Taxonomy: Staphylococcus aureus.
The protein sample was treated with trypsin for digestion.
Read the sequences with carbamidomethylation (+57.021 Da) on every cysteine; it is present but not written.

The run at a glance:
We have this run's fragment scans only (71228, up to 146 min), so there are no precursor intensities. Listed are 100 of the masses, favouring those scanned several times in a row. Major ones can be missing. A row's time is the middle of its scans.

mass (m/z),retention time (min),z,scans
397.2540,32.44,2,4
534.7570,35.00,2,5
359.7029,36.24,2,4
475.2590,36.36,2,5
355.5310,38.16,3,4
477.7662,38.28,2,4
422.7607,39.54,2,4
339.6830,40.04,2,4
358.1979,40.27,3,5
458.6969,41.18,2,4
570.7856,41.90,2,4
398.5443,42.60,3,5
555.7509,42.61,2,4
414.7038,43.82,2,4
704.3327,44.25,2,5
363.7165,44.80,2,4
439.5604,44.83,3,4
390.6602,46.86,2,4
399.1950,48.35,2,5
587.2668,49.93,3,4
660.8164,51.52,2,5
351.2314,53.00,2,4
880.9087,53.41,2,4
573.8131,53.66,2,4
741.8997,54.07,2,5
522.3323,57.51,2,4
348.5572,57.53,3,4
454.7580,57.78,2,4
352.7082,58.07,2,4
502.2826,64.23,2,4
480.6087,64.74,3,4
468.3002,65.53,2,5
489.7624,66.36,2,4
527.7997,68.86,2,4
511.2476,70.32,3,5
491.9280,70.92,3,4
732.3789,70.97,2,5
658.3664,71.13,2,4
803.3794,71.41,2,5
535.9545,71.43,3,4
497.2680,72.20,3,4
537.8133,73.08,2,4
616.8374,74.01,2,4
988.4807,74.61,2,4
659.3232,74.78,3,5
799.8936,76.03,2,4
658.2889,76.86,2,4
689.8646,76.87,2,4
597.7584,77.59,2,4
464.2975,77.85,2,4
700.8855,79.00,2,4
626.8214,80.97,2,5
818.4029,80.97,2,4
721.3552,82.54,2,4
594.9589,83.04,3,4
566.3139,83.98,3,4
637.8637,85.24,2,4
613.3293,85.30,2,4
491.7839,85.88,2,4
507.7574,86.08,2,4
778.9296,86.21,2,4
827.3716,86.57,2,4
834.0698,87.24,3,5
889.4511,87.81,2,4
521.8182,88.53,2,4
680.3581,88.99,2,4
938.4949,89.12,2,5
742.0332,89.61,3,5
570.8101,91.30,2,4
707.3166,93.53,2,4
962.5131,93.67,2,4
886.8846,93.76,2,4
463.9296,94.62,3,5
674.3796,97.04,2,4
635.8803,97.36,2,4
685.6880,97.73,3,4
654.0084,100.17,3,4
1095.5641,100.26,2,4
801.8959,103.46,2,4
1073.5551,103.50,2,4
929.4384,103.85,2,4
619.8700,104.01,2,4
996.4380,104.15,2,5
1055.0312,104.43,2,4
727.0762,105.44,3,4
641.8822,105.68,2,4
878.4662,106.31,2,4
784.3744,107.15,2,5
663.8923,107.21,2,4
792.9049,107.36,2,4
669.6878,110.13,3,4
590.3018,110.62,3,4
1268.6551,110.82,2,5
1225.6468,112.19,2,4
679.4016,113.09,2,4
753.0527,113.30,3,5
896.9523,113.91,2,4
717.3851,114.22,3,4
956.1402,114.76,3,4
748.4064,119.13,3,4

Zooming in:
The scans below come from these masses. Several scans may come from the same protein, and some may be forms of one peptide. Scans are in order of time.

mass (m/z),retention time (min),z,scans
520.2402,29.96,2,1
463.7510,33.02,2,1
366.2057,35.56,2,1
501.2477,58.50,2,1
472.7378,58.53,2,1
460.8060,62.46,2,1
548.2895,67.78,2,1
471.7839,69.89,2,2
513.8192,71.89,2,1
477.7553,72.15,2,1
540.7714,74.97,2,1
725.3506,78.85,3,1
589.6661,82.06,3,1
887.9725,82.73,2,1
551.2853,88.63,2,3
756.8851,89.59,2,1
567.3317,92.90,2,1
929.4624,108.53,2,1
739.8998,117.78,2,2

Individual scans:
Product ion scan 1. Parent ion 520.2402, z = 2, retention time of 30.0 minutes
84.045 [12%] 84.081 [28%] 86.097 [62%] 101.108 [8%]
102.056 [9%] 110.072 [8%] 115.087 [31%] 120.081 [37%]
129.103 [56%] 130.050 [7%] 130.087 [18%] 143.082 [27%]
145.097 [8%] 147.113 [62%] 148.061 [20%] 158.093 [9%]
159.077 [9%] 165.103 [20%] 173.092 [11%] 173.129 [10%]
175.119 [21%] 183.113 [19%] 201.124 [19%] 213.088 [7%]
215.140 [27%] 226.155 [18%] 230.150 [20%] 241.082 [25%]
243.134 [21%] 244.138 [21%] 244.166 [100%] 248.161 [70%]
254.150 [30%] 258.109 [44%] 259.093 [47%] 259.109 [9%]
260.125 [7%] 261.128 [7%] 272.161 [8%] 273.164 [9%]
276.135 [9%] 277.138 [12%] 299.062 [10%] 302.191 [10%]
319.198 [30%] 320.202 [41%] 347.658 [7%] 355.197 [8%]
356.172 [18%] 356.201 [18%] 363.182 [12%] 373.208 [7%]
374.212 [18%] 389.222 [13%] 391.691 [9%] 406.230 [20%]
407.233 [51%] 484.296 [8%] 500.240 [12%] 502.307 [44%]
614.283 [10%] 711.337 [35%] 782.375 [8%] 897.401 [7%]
Putative peptide: AADAPNHGMR
P(correct): 0.99
Alternatives: none in contention
Explained peaks: H immonium 110.072, a2 115.087, b2 143.082, y1-NH3 158.093, y1 175.119, b3 258.109, y6-NH3++ 347.658, y6++ 356.172, y3 363.182, y7++ 391.691, y4 500.240, y5 614.283, y6 711.337, y7 782.375, y8 897.401

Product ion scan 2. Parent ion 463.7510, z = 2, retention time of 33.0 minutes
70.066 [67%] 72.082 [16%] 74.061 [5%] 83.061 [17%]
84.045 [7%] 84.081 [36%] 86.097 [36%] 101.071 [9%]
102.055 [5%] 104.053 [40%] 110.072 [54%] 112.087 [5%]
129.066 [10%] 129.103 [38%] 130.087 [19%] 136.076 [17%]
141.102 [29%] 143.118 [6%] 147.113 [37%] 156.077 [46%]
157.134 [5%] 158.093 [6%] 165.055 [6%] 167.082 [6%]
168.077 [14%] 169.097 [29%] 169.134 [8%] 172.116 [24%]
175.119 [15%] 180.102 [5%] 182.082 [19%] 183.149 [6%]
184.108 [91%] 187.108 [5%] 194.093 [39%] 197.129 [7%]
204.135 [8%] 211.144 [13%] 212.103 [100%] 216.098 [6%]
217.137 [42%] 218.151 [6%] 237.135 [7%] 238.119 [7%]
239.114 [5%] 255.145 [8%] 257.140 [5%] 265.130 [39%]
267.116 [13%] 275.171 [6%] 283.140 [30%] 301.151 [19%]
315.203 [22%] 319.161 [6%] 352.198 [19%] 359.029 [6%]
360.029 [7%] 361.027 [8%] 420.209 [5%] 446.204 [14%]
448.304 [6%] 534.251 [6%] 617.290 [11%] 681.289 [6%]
Putative peptide: PVASEQPAK
P(correct): 0.30
Alternatives: none in contention
Explained peaks: P immonium 70.066, V immonium 72.082, E-H2O immonium 84.045, K-NH3 immonium 84.081, Q immonium 101.071, E immonium 102.055, y1-H2O 129.103, y1-NH3 130.087, y1 147.113, a2 169.134, b2 197.129, y2 218.151, y3 315.203

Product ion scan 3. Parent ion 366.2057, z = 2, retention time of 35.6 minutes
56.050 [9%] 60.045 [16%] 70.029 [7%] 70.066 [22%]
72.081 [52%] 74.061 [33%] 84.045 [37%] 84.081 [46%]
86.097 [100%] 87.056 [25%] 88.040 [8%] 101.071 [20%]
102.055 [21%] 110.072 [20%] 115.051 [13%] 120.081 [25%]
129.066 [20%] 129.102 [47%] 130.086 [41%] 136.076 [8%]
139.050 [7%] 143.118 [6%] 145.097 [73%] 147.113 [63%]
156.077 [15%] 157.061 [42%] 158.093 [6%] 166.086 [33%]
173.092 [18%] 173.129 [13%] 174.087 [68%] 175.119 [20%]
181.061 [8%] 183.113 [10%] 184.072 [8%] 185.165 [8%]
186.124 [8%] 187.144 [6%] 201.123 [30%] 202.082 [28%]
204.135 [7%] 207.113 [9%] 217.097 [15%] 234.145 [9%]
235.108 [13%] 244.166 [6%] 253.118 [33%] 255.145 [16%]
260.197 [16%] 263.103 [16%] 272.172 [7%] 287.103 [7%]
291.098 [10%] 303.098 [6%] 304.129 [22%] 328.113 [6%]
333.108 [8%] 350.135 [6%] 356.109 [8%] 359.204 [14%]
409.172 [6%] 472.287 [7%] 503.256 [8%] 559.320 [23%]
Putative peptide: TASLSPR
P(correct): 0.98
Alternatives: none in contention
Explained peaks: S immonium 60.045, P immonium 70.066, a1 74.061, L/I immonium 86.097, a2 145.097, y1-NH3 158.093, b2 173.092, y1 175.119, y2-NH3 255.145, y2 272.172, y3 359.204, y4 472.287, y5 559.320

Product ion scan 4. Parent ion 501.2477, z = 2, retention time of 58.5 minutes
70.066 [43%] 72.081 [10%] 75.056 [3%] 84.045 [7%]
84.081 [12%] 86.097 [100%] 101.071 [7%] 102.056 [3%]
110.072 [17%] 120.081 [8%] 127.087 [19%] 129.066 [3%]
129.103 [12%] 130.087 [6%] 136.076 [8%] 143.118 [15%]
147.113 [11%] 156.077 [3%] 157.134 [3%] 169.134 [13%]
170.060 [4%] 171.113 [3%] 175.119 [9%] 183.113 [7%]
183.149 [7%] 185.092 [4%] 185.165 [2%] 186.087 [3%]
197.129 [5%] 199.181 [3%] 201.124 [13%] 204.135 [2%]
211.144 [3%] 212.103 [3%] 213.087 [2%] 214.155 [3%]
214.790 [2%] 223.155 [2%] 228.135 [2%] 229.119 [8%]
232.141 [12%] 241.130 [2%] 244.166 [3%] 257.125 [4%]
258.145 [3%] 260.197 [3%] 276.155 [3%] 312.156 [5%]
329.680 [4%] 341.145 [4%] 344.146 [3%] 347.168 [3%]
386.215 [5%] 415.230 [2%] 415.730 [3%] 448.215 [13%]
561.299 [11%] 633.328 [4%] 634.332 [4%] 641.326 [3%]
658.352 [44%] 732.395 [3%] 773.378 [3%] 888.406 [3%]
Putative peptide: IDDPLTDRG
P(correct): 0.99
Alternatives: none in contention
Explained peaks: P immonium 70.066, L/I immonium 86.097, int(PL-CO) 183.149, int(DP-CO) 185.092, a2 201.124, int(PL) 211.144, int(DP) 213.087, b2 229.119, y2 232.141, y6++ 329.680, b3 344.146, y3 347.168, y4 448.215, y5 561.299, y6-NH3 641.326, y6 658.352, y7 773.378, y8 888.406

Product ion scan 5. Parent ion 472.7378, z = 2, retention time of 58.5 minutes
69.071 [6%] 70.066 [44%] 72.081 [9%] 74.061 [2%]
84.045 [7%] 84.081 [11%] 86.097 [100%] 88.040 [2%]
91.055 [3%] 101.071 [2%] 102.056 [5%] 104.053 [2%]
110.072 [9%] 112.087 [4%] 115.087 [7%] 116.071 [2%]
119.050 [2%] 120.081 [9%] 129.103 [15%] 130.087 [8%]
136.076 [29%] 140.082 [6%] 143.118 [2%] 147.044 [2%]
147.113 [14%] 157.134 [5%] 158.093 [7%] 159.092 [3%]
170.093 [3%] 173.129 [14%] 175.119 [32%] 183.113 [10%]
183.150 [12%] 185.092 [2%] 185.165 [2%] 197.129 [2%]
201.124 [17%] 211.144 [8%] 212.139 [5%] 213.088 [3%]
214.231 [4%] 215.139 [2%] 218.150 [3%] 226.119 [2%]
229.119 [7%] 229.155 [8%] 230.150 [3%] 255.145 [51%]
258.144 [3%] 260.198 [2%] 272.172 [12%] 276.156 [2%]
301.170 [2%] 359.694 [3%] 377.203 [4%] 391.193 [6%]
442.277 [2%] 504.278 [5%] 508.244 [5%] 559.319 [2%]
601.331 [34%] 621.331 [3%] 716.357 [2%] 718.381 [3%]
Compared with scan 4, the neutral mass is about 57.02 Da lighter. Shared peaks include scan 4's b2. Shifted by that mass, divided by the ion's charge: that scan's y2 to 175.119 (y1 here), y4 to 391.193 (y3 here), y5 to 504.278 (y4 here), y6 to 601.331 (y5 here), y6++ to 301.170 (y5++ here).
Putative peptide: IDDPLTDR
P(correct): 0.99
Alternatives: none in contention
Explained peaks: P immonium 70.066, T immonium 74.061, L/I immonium 86.097, D immonium 88.040, R-NH3 immonium 112.087, y1-NH3 158.093, y1 175.119, int(PL-CO) 183.150, int(DP-CO) 185.092, int(LT-H2O) 197.129, a2 201.124, int(PL) 211.144, int(DP) 213.088, int(LT) 215.139, b2 229.119, y5++ 301.170, y3 391.193, y4 504.278, y5 601.331, y6 716.357

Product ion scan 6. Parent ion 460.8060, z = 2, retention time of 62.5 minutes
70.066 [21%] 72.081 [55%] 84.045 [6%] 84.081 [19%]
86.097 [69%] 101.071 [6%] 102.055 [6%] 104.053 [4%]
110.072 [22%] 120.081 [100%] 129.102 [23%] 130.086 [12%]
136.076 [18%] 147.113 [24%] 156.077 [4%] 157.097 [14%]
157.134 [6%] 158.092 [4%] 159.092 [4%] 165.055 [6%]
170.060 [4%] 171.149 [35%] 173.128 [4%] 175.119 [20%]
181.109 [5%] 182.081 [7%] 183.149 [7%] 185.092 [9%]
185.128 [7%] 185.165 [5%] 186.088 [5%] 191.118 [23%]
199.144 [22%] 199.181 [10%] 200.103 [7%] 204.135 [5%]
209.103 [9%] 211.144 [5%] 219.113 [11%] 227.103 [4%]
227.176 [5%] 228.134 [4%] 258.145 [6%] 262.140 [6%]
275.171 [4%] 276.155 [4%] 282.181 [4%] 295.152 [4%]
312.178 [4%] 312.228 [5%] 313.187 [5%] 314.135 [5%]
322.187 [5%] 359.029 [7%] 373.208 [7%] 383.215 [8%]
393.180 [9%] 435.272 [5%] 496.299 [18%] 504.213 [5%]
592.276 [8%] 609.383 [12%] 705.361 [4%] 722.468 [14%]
Putative peptide: VVLLLAHR
P(correct): 0.99
Alternatives: none in contention
Explained peaks: V immonium 72.081, L/I immonium 86.097, H immonium 110.072, y1-NH3 158.092, a2 171.149, y1 175.119, b2 199.144, y2-NH3 295.152, y2 312.178, b3 312.228, int(LAH) 322.187, y3 383.215, int(LLAH) 435.272, y4 496.299, y5 609.383, y6 722.468

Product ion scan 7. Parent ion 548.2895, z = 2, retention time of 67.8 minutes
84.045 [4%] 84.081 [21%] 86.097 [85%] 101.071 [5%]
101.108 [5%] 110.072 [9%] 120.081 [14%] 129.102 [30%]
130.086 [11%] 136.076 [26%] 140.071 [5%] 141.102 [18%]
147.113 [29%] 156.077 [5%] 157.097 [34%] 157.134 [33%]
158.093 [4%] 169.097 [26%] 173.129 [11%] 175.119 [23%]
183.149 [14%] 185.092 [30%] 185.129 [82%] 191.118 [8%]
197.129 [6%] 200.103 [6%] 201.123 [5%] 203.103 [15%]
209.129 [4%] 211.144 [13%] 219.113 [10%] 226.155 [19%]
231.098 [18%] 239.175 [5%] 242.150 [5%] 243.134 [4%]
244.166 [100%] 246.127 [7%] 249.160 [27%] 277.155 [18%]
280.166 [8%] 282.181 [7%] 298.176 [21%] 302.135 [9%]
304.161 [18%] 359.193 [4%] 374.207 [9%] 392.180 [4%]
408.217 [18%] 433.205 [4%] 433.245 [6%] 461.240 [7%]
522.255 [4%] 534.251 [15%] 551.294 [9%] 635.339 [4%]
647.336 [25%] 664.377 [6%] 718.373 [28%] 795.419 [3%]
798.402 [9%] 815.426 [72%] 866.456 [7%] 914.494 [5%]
Putative peptide: SPLYIYDPK
P(correct): 0.99
Alternatives: none in contention
Explained peaks: K-NH3 immonium 84.081, L/I immonium 86.097, K immonium 101.108, y1-H2O 129.102, y1-NH3 130.086, Y immonium 136.076, y1 147.113, a2 157.097, b2 185.092, y2-H2O 226.155, y2 244.166, b3-H2O 280.166, b3 298.176, y3 359.193, int(PLY) 374.207, int(IYD) 392.180, a4 433.245, b4 461.240, y4 522.255, y5 635.339, y6 798.402

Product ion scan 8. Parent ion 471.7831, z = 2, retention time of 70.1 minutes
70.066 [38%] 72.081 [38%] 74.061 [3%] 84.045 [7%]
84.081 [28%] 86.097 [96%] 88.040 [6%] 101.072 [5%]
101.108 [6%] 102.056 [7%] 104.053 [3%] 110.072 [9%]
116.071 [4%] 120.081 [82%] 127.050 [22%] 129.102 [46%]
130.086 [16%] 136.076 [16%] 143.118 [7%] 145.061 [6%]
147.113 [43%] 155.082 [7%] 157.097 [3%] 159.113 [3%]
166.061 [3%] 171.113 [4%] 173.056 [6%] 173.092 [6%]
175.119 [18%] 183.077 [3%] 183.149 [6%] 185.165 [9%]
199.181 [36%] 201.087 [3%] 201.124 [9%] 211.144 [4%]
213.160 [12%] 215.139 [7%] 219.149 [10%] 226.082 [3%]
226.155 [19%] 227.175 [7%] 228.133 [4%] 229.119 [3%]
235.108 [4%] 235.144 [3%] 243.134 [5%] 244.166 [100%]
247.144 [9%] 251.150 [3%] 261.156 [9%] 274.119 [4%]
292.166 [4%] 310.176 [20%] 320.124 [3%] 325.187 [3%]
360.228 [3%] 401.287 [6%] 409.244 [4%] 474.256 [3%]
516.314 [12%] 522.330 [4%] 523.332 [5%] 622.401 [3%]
Putative peptide: not identified

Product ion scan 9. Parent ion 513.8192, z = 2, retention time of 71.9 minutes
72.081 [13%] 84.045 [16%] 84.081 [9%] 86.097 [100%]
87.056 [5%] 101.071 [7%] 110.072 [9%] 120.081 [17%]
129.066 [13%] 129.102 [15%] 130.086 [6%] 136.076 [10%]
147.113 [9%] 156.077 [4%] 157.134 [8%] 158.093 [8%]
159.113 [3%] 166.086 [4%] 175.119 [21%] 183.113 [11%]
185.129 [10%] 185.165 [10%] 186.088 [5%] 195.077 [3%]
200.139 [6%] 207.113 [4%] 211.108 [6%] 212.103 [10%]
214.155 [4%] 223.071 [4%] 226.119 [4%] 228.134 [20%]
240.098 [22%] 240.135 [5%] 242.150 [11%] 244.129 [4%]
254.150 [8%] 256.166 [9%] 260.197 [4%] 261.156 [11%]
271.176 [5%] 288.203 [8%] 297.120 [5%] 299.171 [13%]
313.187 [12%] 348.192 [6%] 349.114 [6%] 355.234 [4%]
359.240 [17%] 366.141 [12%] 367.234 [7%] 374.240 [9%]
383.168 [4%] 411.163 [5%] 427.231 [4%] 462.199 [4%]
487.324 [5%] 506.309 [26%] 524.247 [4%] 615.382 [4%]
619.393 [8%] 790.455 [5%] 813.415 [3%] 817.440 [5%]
Putative peptide: INAIQILNK
P(correct): 0.99
Alternatives: none in contention
Explained peaks: Q-NH3 immonium 84.045, K-NH3 immonium 84.081, L/I immonium 86.097, N immonium 87.056, Q immonium 101.071, y1-H2O 129.102, y1-NH3 130.086, y1 147.113, a2 200.139, b2-NH3 211.108, b2 228.134, y2-NH3 244.129, y2 261.156, a3 271.176, b3 299.171, int(AIQ) 313.187, int(IQI) 355.234, y3 374.240, int(NAIQ) 427.231, y4 487.324, y5 615.382

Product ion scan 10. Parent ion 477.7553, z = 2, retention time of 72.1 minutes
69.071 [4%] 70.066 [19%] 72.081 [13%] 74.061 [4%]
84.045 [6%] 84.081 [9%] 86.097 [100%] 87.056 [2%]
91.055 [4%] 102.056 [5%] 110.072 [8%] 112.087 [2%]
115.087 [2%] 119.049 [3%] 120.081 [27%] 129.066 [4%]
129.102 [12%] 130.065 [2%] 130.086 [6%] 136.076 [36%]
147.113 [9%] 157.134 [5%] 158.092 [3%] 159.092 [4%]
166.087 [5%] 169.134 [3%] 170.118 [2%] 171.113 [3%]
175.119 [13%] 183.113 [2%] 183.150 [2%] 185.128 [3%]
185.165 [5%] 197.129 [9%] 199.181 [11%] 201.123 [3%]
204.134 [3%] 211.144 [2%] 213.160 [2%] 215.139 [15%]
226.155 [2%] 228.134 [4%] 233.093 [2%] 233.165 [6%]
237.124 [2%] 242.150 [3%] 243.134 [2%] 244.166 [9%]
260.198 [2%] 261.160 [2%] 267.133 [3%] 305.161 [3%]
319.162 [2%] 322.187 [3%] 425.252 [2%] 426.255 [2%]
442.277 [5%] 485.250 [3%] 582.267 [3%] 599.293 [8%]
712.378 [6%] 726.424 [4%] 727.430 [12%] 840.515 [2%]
Putative peptide: EIINYFR
P(correct): 0.98
Alternatives: none in contention
Explained peaks: E-H2O immonium 84.045, L/I immonium 86.097, N immonium 87.056, a1 102.056, R-NH3 immonium 112.087, F immonium 120.081, Y immonium 136.076, y1-NH3 158.092, y1 175.119, a2 215.139, int(IN) 228.134, b2 243.134, y2-NH3 305.161, y2 322.187, y3 485.250, y4-NH3 582.267, y4 599.293, y5 712.378

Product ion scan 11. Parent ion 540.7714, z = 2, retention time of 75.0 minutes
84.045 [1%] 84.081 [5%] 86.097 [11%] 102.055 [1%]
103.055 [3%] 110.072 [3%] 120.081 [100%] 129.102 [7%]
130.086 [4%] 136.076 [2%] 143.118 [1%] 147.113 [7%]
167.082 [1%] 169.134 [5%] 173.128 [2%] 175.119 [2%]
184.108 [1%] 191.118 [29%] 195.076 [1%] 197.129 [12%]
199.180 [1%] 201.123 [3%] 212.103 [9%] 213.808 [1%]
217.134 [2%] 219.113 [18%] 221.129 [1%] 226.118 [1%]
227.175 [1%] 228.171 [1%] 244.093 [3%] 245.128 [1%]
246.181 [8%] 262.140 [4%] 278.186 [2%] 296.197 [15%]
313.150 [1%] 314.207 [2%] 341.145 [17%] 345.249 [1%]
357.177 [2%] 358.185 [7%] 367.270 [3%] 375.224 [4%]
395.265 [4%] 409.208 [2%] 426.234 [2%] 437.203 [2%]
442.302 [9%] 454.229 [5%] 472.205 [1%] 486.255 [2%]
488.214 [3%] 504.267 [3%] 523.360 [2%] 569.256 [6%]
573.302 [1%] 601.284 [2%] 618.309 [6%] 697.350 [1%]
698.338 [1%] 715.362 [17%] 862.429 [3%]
Putative peptide: FAFPNELDK
P(correct): 0.99
Alternatives: none in contention
Explained peaks: E-H2O immonium 84.045, K-NH3 immonium 84.081, L/I immonium 86.097, E immonium 102.055, F immonium 120.081, y1-H2O 129.102, y1-NH3 130.086, y1 147.113, int(PN-CO) 184.108, a2 191.118, int(PN) 212.103, int(FP-CO) 217.134, b2 219.113, int(NE) 244.093, int(FP) 245.128, y2 262.140, int(PNE) 341.145, int(NEL) 357.177, y6++ 358.185, y3 375.224, int(PNEL) 454.229, int(NELD) 472.205, y4-H2O 486.255, int(FPNE) 488.214, y4 504.267, int(PNELD) 569.256, y5-NH3 601.284, y5 618.309, y6-H2O 697.350, y6-NH3 698.338, y6 715.362, y7 862.429

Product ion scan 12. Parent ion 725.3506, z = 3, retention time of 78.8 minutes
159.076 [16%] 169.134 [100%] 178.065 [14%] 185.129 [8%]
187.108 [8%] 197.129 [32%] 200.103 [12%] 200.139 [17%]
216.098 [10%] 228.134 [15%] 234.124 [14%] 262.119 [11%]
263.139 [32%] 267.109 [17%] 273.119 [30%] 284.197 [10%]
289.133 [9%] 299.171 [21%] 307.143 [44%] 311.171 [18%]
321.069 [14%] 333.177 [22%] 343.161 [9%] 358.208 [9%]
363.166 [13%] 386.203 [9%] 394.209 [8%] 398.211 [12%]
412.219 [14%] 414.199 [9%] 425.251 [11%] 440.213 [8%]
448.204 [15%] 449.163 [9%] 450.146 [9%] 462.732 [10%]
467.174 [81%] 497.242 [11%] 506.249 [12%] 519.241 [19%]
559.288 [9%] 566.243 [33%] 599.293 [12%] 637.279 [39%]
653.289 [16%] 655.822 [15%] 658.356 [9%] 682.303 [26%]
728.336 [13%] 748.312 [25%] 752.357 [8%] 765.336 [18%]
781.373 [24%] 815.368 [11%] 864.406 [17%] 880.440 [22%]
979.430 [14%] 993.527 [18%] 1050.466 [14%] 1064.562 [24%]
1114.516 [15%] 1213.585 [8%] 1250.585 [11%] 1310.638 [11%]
Putative peptide: MIEGFM(+15.99)EGYDQVIAKRDR
P(correct): 0.25
Alternatives: LEGMLDFPM(+15.99)LSTNVYKDGK, 0.05
The fragments do not clearly separate these candidates.
Explained peaks for the leading candidate: y2-NH3 273.119
Likely interfering peptide: SANIALVVYADGEK, charge 2, m/z 725.38; its peaks: b2 159.076, y3 333.177, b4 386.203, y4 448.204, y5 519.241, y6 682.303, y7 781.373, y8 880.440, y9 993.527, y10 1064.562

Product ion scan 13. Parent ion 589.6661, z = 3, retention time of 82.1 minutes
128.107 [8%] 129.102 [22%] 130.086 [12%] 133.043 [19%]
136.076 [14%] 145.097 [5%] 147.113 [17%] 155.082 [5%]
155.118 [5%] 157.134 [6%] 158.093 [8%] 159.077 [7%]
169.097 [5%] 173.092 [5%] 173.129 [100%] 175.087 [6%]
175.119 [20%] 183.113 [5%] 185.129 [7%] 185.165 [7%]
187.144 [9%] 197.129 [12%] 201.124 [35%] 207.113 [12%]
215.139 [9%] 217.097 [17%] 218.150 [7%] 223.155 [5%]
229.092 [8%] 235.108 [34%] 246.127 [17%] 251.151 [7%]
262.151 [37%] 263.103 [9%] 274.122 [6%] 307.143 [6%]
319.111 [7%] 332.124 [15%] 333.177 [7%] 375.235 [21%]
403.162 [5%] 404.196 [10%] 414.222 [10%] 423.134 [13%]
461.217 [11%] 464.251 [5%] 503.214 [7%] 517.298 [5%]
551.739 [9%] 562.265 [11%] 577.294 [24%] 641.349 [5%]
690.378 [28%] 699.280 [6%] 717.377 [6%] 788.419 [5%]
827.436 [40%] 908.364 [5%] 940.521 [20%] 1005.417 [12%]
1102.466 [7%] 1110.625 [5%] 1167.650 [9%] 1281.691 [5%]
Putative peptide: TVLTANGGLLHISDSIR
P(correct): 0.99
Alternatives: none in contention
Explained peaks: int(TA-CO) 145.097, int(TA-H2O) 155.082, y1-NH3 158.093, int(TA) 173.092, a2 173.129, y1 175.119, b2-H2O 183.113, int(LT-CO) 187.144, int(LT-H2O) 197.129, b2 201.124, int(LT) 215.139, int(LH-CO) 223.155, int(NGG) 229.092, int(LH) 251.151, y3 375.235, y7++ 414.222, y5 577.294, y12++ 641.349, y6 690.378, b16-NH3++ 788.419, y7 827.436, y8 940.521, y10 1110.625, y11 1167.650, y12 1281.691

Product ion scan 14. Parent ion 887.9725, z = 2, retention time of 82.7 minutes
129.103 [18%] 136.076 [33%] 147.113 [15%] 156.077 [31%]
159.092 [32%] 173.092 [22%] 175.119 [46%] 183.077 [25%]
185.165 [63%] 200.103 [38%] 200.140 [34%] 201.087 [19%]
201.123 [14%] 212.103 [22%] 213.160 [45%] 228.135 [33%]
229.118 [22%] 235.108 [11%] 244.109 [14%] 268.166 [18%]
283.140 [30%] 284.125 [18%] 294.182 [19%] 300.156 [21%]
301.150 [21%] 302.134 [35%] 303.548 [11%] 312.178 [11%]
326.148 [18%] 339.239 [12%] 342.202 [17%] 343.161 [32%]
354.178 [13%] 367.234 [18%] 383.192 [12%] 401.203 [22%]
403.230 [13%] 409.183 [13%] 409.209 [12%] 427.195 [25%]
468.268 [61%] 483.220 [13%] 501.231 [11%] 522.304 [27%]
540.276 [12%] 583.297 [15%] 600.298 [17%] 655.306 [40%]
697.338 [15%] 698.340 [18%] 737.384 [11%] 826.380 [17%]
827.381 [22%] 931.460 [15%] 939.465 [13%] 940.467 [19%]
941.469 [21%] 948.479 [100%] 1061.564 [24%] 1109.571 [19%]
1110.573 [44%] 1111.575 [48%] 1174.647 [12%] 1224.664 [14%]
Putative peptide: AQTAEVIIPNNTIDFK isolated at M+1
P(correct): 0.99
Alternatives: none in contention
Explained peaks: y1-H2O 129.103, y1 147.113, b2-NH3 183.077, b2 200.103, b3-H2O 283.140, b3-NH3 284.125, y2 294.182, int(AEV) 300.156, b3 301.150, int(TAE) 302.134, int(PNN) 326.148, int(EVI) 342.202, b4-H2O 354.178, int(TAEV) 401.203, y3 409.209, int(PNNT) 427.195, b5-H2O 483.220, b5 501.231, int(PNNTI) 540.276, b6 600.298, int(PNNTID) 655.306, y6 737.384, y8-NH3 931.460, y8 948.479, y9 1061.564, y10 1174.647

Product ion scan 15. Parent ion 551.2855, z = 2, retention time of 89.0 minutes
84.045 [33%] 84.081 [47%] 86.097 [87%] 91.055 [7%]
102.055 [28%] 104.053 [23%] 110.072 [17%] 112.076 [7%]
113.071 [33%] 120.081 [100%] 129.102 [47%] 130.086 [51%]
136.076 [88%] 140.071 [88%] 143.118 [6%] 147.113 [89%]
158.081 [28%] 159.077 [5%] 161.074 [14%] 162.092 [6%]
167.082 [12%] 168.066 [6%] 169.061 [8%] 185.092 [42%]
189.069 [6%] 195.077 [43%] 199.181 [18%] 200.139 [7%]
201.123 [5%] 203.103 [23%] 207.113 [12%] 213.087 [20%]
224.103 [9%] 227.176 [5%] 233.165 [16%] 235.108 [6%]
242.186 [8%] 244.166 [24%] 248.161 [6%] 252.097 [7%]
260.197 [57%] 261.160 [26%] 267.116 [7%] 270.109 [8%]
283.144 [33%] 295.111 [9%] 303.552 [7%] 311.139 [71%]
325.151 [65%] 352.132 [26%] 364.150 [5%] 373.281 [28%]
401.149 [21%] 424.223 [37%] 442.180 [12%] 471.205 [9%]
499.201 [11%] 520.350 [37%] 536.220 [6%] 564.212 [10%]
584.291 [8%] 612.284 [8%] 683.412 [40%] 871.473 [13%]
Putative peptide: not identified

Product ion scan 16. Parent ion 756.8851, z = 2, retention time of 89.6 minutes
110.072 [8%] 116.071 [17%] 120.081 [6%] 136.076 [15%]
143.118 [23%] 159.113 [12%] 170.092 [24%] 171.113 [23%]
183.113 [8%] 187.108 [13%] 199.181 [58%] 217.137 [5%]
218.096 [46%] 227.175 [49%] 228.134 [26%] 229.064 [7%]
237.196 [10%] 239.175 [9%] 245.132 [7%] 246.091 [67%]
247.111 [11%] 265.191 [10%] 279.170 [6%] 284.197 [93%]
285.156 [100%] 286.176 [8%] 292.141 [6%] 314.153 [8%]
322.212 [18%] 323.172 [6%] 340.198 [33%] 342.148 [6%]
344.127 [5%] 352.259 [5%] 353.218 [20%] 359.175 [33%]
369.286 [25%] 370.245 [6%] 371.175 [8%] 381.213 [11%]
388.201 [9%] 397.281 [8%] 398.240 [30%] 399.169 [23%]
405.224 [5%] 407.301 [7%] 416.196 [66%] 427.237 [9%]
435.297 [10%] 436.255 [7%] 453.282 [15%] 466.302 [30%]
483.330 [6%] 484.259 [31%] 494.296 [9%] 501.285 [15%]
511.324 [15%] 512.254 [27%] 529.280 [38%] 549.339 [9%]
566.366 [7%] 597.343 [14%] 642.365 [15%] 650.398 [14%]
Putative peptide: VGSGIVMLMQGYEK isolated at M+1
P(correct): 0.60
Alternatives: none in contention
Explained peaks: Y immonium 136.076

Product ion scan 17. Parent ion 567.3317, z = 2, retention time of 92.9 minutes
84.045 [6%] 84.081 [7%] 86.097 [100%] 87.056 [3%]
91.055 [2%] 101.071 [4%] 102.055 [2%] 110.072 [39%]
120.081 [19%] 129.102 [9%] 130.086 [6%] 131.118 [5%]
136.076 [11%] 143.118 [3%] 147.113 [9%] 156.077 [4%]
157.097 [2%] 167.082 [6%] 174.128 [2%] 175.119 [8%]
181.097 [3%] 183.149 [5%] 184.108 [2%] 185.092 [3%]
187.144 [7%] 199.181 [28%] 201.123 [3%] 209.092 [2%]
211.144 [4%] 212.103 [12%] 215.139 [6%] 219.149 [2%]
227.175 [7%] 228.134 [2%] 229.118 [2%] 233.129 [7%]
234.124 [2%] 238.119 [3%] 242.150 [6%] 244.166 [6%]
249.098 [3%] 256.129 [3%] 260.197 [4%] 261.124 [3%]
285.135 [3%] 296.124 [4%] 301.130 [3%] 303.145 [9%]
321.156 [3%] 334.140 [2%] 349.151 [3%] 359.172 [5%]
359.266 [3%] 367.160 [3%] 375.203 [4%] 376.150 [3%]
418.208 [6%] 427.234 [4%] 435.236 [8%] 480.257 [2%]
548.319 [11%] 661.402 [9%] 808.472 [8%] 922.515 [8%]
Putative peptide: LPNFILPYR isolated at M+1
P(correct): 0.99
Alternatives: none in contention
Explained peaks: L/I immonium 86.097, N immonium 87.056, F immonium 120.081, Y immonium 136.076, y1 175.119, a2 183.149, int(PN-CO) 184.108, int(IL-CO) 199.181, b2 211.144, int(PN) 212.103, int(IL) 227.175, int(PY-CO) 233.129, int(PY) 261.124, y2-NH3 321.156, int(PNF) 359.172, int(NFI) 375.203, y3-NH3 418.208, y3 435.236, y4 548.319, y5 661.402, y6 808.472, y7 922.515

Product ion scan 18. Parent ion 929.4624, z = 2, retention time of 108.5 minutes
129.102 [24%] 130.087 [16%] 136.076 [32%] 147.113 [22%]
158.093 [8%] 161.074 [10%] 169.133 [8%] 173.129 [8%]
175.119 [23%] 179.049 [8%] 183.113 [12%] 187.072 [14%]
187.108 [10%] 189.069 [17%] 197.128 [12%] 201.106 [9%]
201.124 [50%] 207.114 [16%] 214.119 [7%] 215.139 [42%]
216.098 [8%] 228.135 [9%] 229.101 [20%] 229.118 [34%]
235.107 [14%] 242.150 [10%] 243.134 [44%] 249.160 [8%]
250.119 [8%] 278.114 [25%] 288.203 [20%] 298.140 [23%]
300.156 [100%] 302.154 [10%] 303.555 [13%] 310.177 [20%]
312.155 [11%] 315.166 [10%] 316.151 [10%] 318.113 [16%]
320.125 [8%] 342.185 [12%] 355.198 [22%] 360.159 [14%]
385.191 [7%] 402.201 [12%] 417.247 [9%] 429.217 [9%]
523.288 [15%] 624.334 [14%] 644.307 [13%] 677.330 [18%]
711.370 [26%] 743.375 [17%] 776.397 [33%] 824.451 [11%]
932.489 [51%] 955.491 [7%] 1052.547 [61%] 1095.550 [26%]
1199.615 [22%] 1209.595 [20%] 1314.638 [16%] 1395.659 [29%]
Putative peptide: LEGMLDFPMLSTNVYK
P(correct): 0.99
Alternatives: none in contention
Explained peaks: y1-H2O 129.102, y1-NH3 130.087, Y immonium 136.076, y1 147.113, a2 215.139, b2 243.134, b3 300.156, int(GML) 302.154, y2 310.177, int(TNV) 315.166, int(EGM) 318.113, int(PML) 342.185, int(MLD) 360.159, int(STNV) 402.201, int(PMLS) 429.217, y4 523.288, y5 624.334, int(PMLSTN) 644.307, y6 711.370, y7 824.451, y8 955.491, y9 1052.547, y10 1199.615, y11 1314.638

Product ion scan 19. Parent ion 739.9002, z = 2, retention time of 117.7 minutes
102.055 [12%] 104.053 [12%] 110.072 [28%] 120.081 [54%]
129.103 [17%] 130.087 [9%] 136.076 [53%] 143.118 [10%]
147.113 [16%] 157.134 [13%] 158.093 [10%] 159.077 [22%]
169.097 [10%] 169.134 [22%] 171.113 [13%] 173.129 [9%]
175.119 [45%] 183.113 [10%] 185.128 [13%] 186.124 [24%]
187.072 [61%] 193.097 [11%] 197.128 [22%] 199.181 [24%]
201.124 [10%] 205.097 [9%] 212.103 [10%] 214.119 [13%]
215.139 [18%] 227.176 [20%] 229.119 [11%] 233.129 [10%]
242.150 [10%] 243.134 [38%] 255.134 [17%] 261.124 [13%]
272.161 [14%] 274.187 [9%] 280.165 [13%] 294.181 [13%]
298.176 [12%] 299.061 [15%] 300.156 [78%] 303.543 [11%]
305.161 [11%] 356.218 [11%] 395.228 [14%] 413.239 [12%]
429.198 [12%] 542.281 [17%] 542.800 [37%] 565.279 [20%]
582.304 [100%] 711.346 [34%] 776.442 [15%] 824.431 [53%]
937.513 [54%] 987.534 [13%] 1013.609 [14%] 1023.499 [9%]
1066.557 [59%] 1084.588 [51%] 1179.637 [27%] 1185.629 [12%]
Putative peptide: DALLEIIEPYFR
P(correct): 0.99
Alternatives: none in contention
Explained peaks: E immonium 102.055, F immonium 120.081, Y immonium 136.076, int(AL-CO) 157.134, y1-NH3 158.093, a2 159.077, y1 175.119, int(AL) 185.128, b2 187.072, int(LL-CO) 199.181, int(LE-CO) 215.139, int(LL) 227.176, int(PY-CO) 233.129, int(LE) 243.134, int(PY) 261.124, a3 272.161, b3 300.156, y2-NH3 305.161, int(LLE) 356.218, b4-H2O 395.228, b4 413.239, b5 542.281, y4-NH3 565.279, y4 582.304, y5 711.346, y6 824.431, y7 937.513, y8 1066.557, y9 1179.637

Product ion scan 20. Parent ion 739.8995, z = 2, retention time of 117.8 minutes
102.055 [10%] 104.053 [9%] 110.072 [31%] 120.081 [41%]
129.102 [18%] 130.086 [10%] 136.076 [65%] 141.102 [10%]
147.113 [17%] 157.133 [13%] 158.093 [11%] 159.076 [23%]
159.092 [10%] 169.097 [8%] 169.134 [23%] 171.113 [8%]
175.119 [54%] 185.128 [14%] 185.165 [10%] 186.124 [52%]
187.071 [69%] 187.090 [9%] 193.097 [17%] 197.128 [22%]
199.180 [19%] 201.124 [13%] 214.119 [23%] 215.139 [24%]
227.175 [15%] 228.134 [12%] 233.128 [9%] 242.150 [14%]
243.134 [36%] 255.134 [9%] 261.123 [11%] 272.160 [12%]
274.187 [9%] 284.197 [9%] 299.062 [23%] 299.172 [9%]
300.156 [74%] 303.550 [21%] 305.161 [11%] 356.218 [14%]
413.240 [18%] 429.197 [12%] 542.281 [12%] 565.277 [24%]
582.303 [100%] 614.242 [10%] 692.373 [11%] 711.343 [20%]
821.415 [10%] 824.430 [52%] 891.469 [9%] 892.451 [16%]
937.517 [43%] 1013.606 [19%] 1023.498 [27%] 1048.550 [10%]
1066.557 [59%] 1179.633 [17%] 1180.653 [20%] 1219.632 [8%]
The same precursor as scan 19 and at about the same time. Shared peaks include scan 19's b5, y1, y4, y5, y6, y7, y8 and y9.
Putative peptide: DALLEIIEPYFR
P(correct): 0.99
Alternatives: none in contention
Explained peaks: E immonium 102.055, F immonium 120.081, Y immonium 136.076, int(AL-CO) 157.133, y1-NH3 158.093, a2 159.076, y1 175.119, int(AL) 185.128, b2 187.071, int(LL-CO) 199.180, int(LE-CO) 215.139, int(LL) 227.175, int(PY-CO) 233.128, int(LE) 243.134, int(PY) 261.123, a3 272.160, b3 300.156, y2-NH3 305.161, int(LLE) 356.218, b4 413.240, b5 542.281, y4-NH3 565.277, y4 582.303, y5 711.343, y6 824.430, y7 937.517, y8-H2O 1048.550, y8 1066.557, y9 1179.633

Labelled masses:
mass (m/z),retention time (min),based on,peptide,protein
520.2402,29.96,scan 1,AADAPNHGMR,Nitroreductase (A0A641A681)
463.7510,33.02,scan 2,PVASEQPAK (only a guess),-
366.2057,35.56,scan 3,TASLSPR,Virulence associated cell-wall-anchored protein 5'nucleotidase (A0A1I9S2W8)
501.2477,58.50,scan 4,IDDPLTDRG,DoxX family protein (A0A5S9I3C3)
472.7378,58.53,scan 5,IDDPLTDR,DoxX family protein (A0A5S9I3C3)
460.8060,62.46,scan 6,VVLLLAHR,Virulence associated cell-wall-anchored protein 5'nucleotidase (A0A1I9S2W8)
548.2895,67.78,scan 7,SPLYIYDPK,Nitroreductase (A0A641A681)
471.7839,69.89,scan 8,not assigned,-
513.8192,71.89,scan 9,INAIQILNK,Virulence associated cell-wall-anchored protein 5'nucleotidase (A0A1I9S2W8)
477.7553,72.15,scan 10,EIINYFR,DoxX family protein (A0A5S9I3C3)
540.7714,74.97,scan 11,FAFPNELDK,Nitroreductase (A0A641A681)
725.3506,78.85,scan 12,MIEGFM(+15.99)EGYDQVIAKRDR (only a guess),-
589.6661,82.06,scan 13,TVLTANGGLLHISDSIR,Virulence associated cell-wall-anchored protein 5'nucleotidase (A0A1I9S2W8)
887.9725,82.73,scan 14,AQTAEVIIPNNTIDFK isolated at M+1,Virulence associated cell-wall-anchored protein 5'nucleotidase (A0A1I9S2W8)
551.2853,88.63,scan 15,not assigned,-
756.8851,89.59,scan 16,VGSGIVMLMQGYEK isolated at M+1 (uncertain),"DoxX family protein (A0A5S9I3C3), if the peptide is right"
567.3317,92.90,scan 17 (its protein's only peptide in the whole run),LPNFILPYR isolated at M+1,Pathogenicity island protein (A0A0Y8YVY8) (rests on one peptide)
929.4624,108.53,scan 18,LEGMLDFPMLSTNVYK,Virulence associated cell-wall-anchored protein 5'nucleotidase (A0A1I9S2W8)
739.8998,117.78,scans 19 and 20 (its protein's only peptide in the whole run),DALLEIIEPYFR,Pathogenicity island protein (A0A0Y8YVY8) (rests on one peptide)

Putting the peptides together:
- Scans 1, 7 and 11: 3 peptides of Nitroreductase (D7S40_10940, A0A641A681). These scans cover residues 34-43, 66-74 and 131-139 of its 179 residues.
- Scans 3, 6, 9, 13, 14 and 18: 6 peptides of Virulence associated cell-wall-anchored protein 5'nucleotidase (A0A1I9S2W8). These scans cover residues 145-151, 250-265, 443-458, 554-570, 583-591 and 748-755 of its 830 residues.
- Scans 4, 5 and 10: 3 peptides of DoxX family protein (TMSFP482_06570, A0A5S9I3C3). These scans cover residues 134-140 and 149-157 of its 157 residues. Scan 16 may belong here too.
- Scans 17, 19 and 20: 2 peptides of Pathogenicity island protein (GO793_02365, A0A0Y8YVY8). These scans cover residues 104-115 and 127-135 of its 142 residues.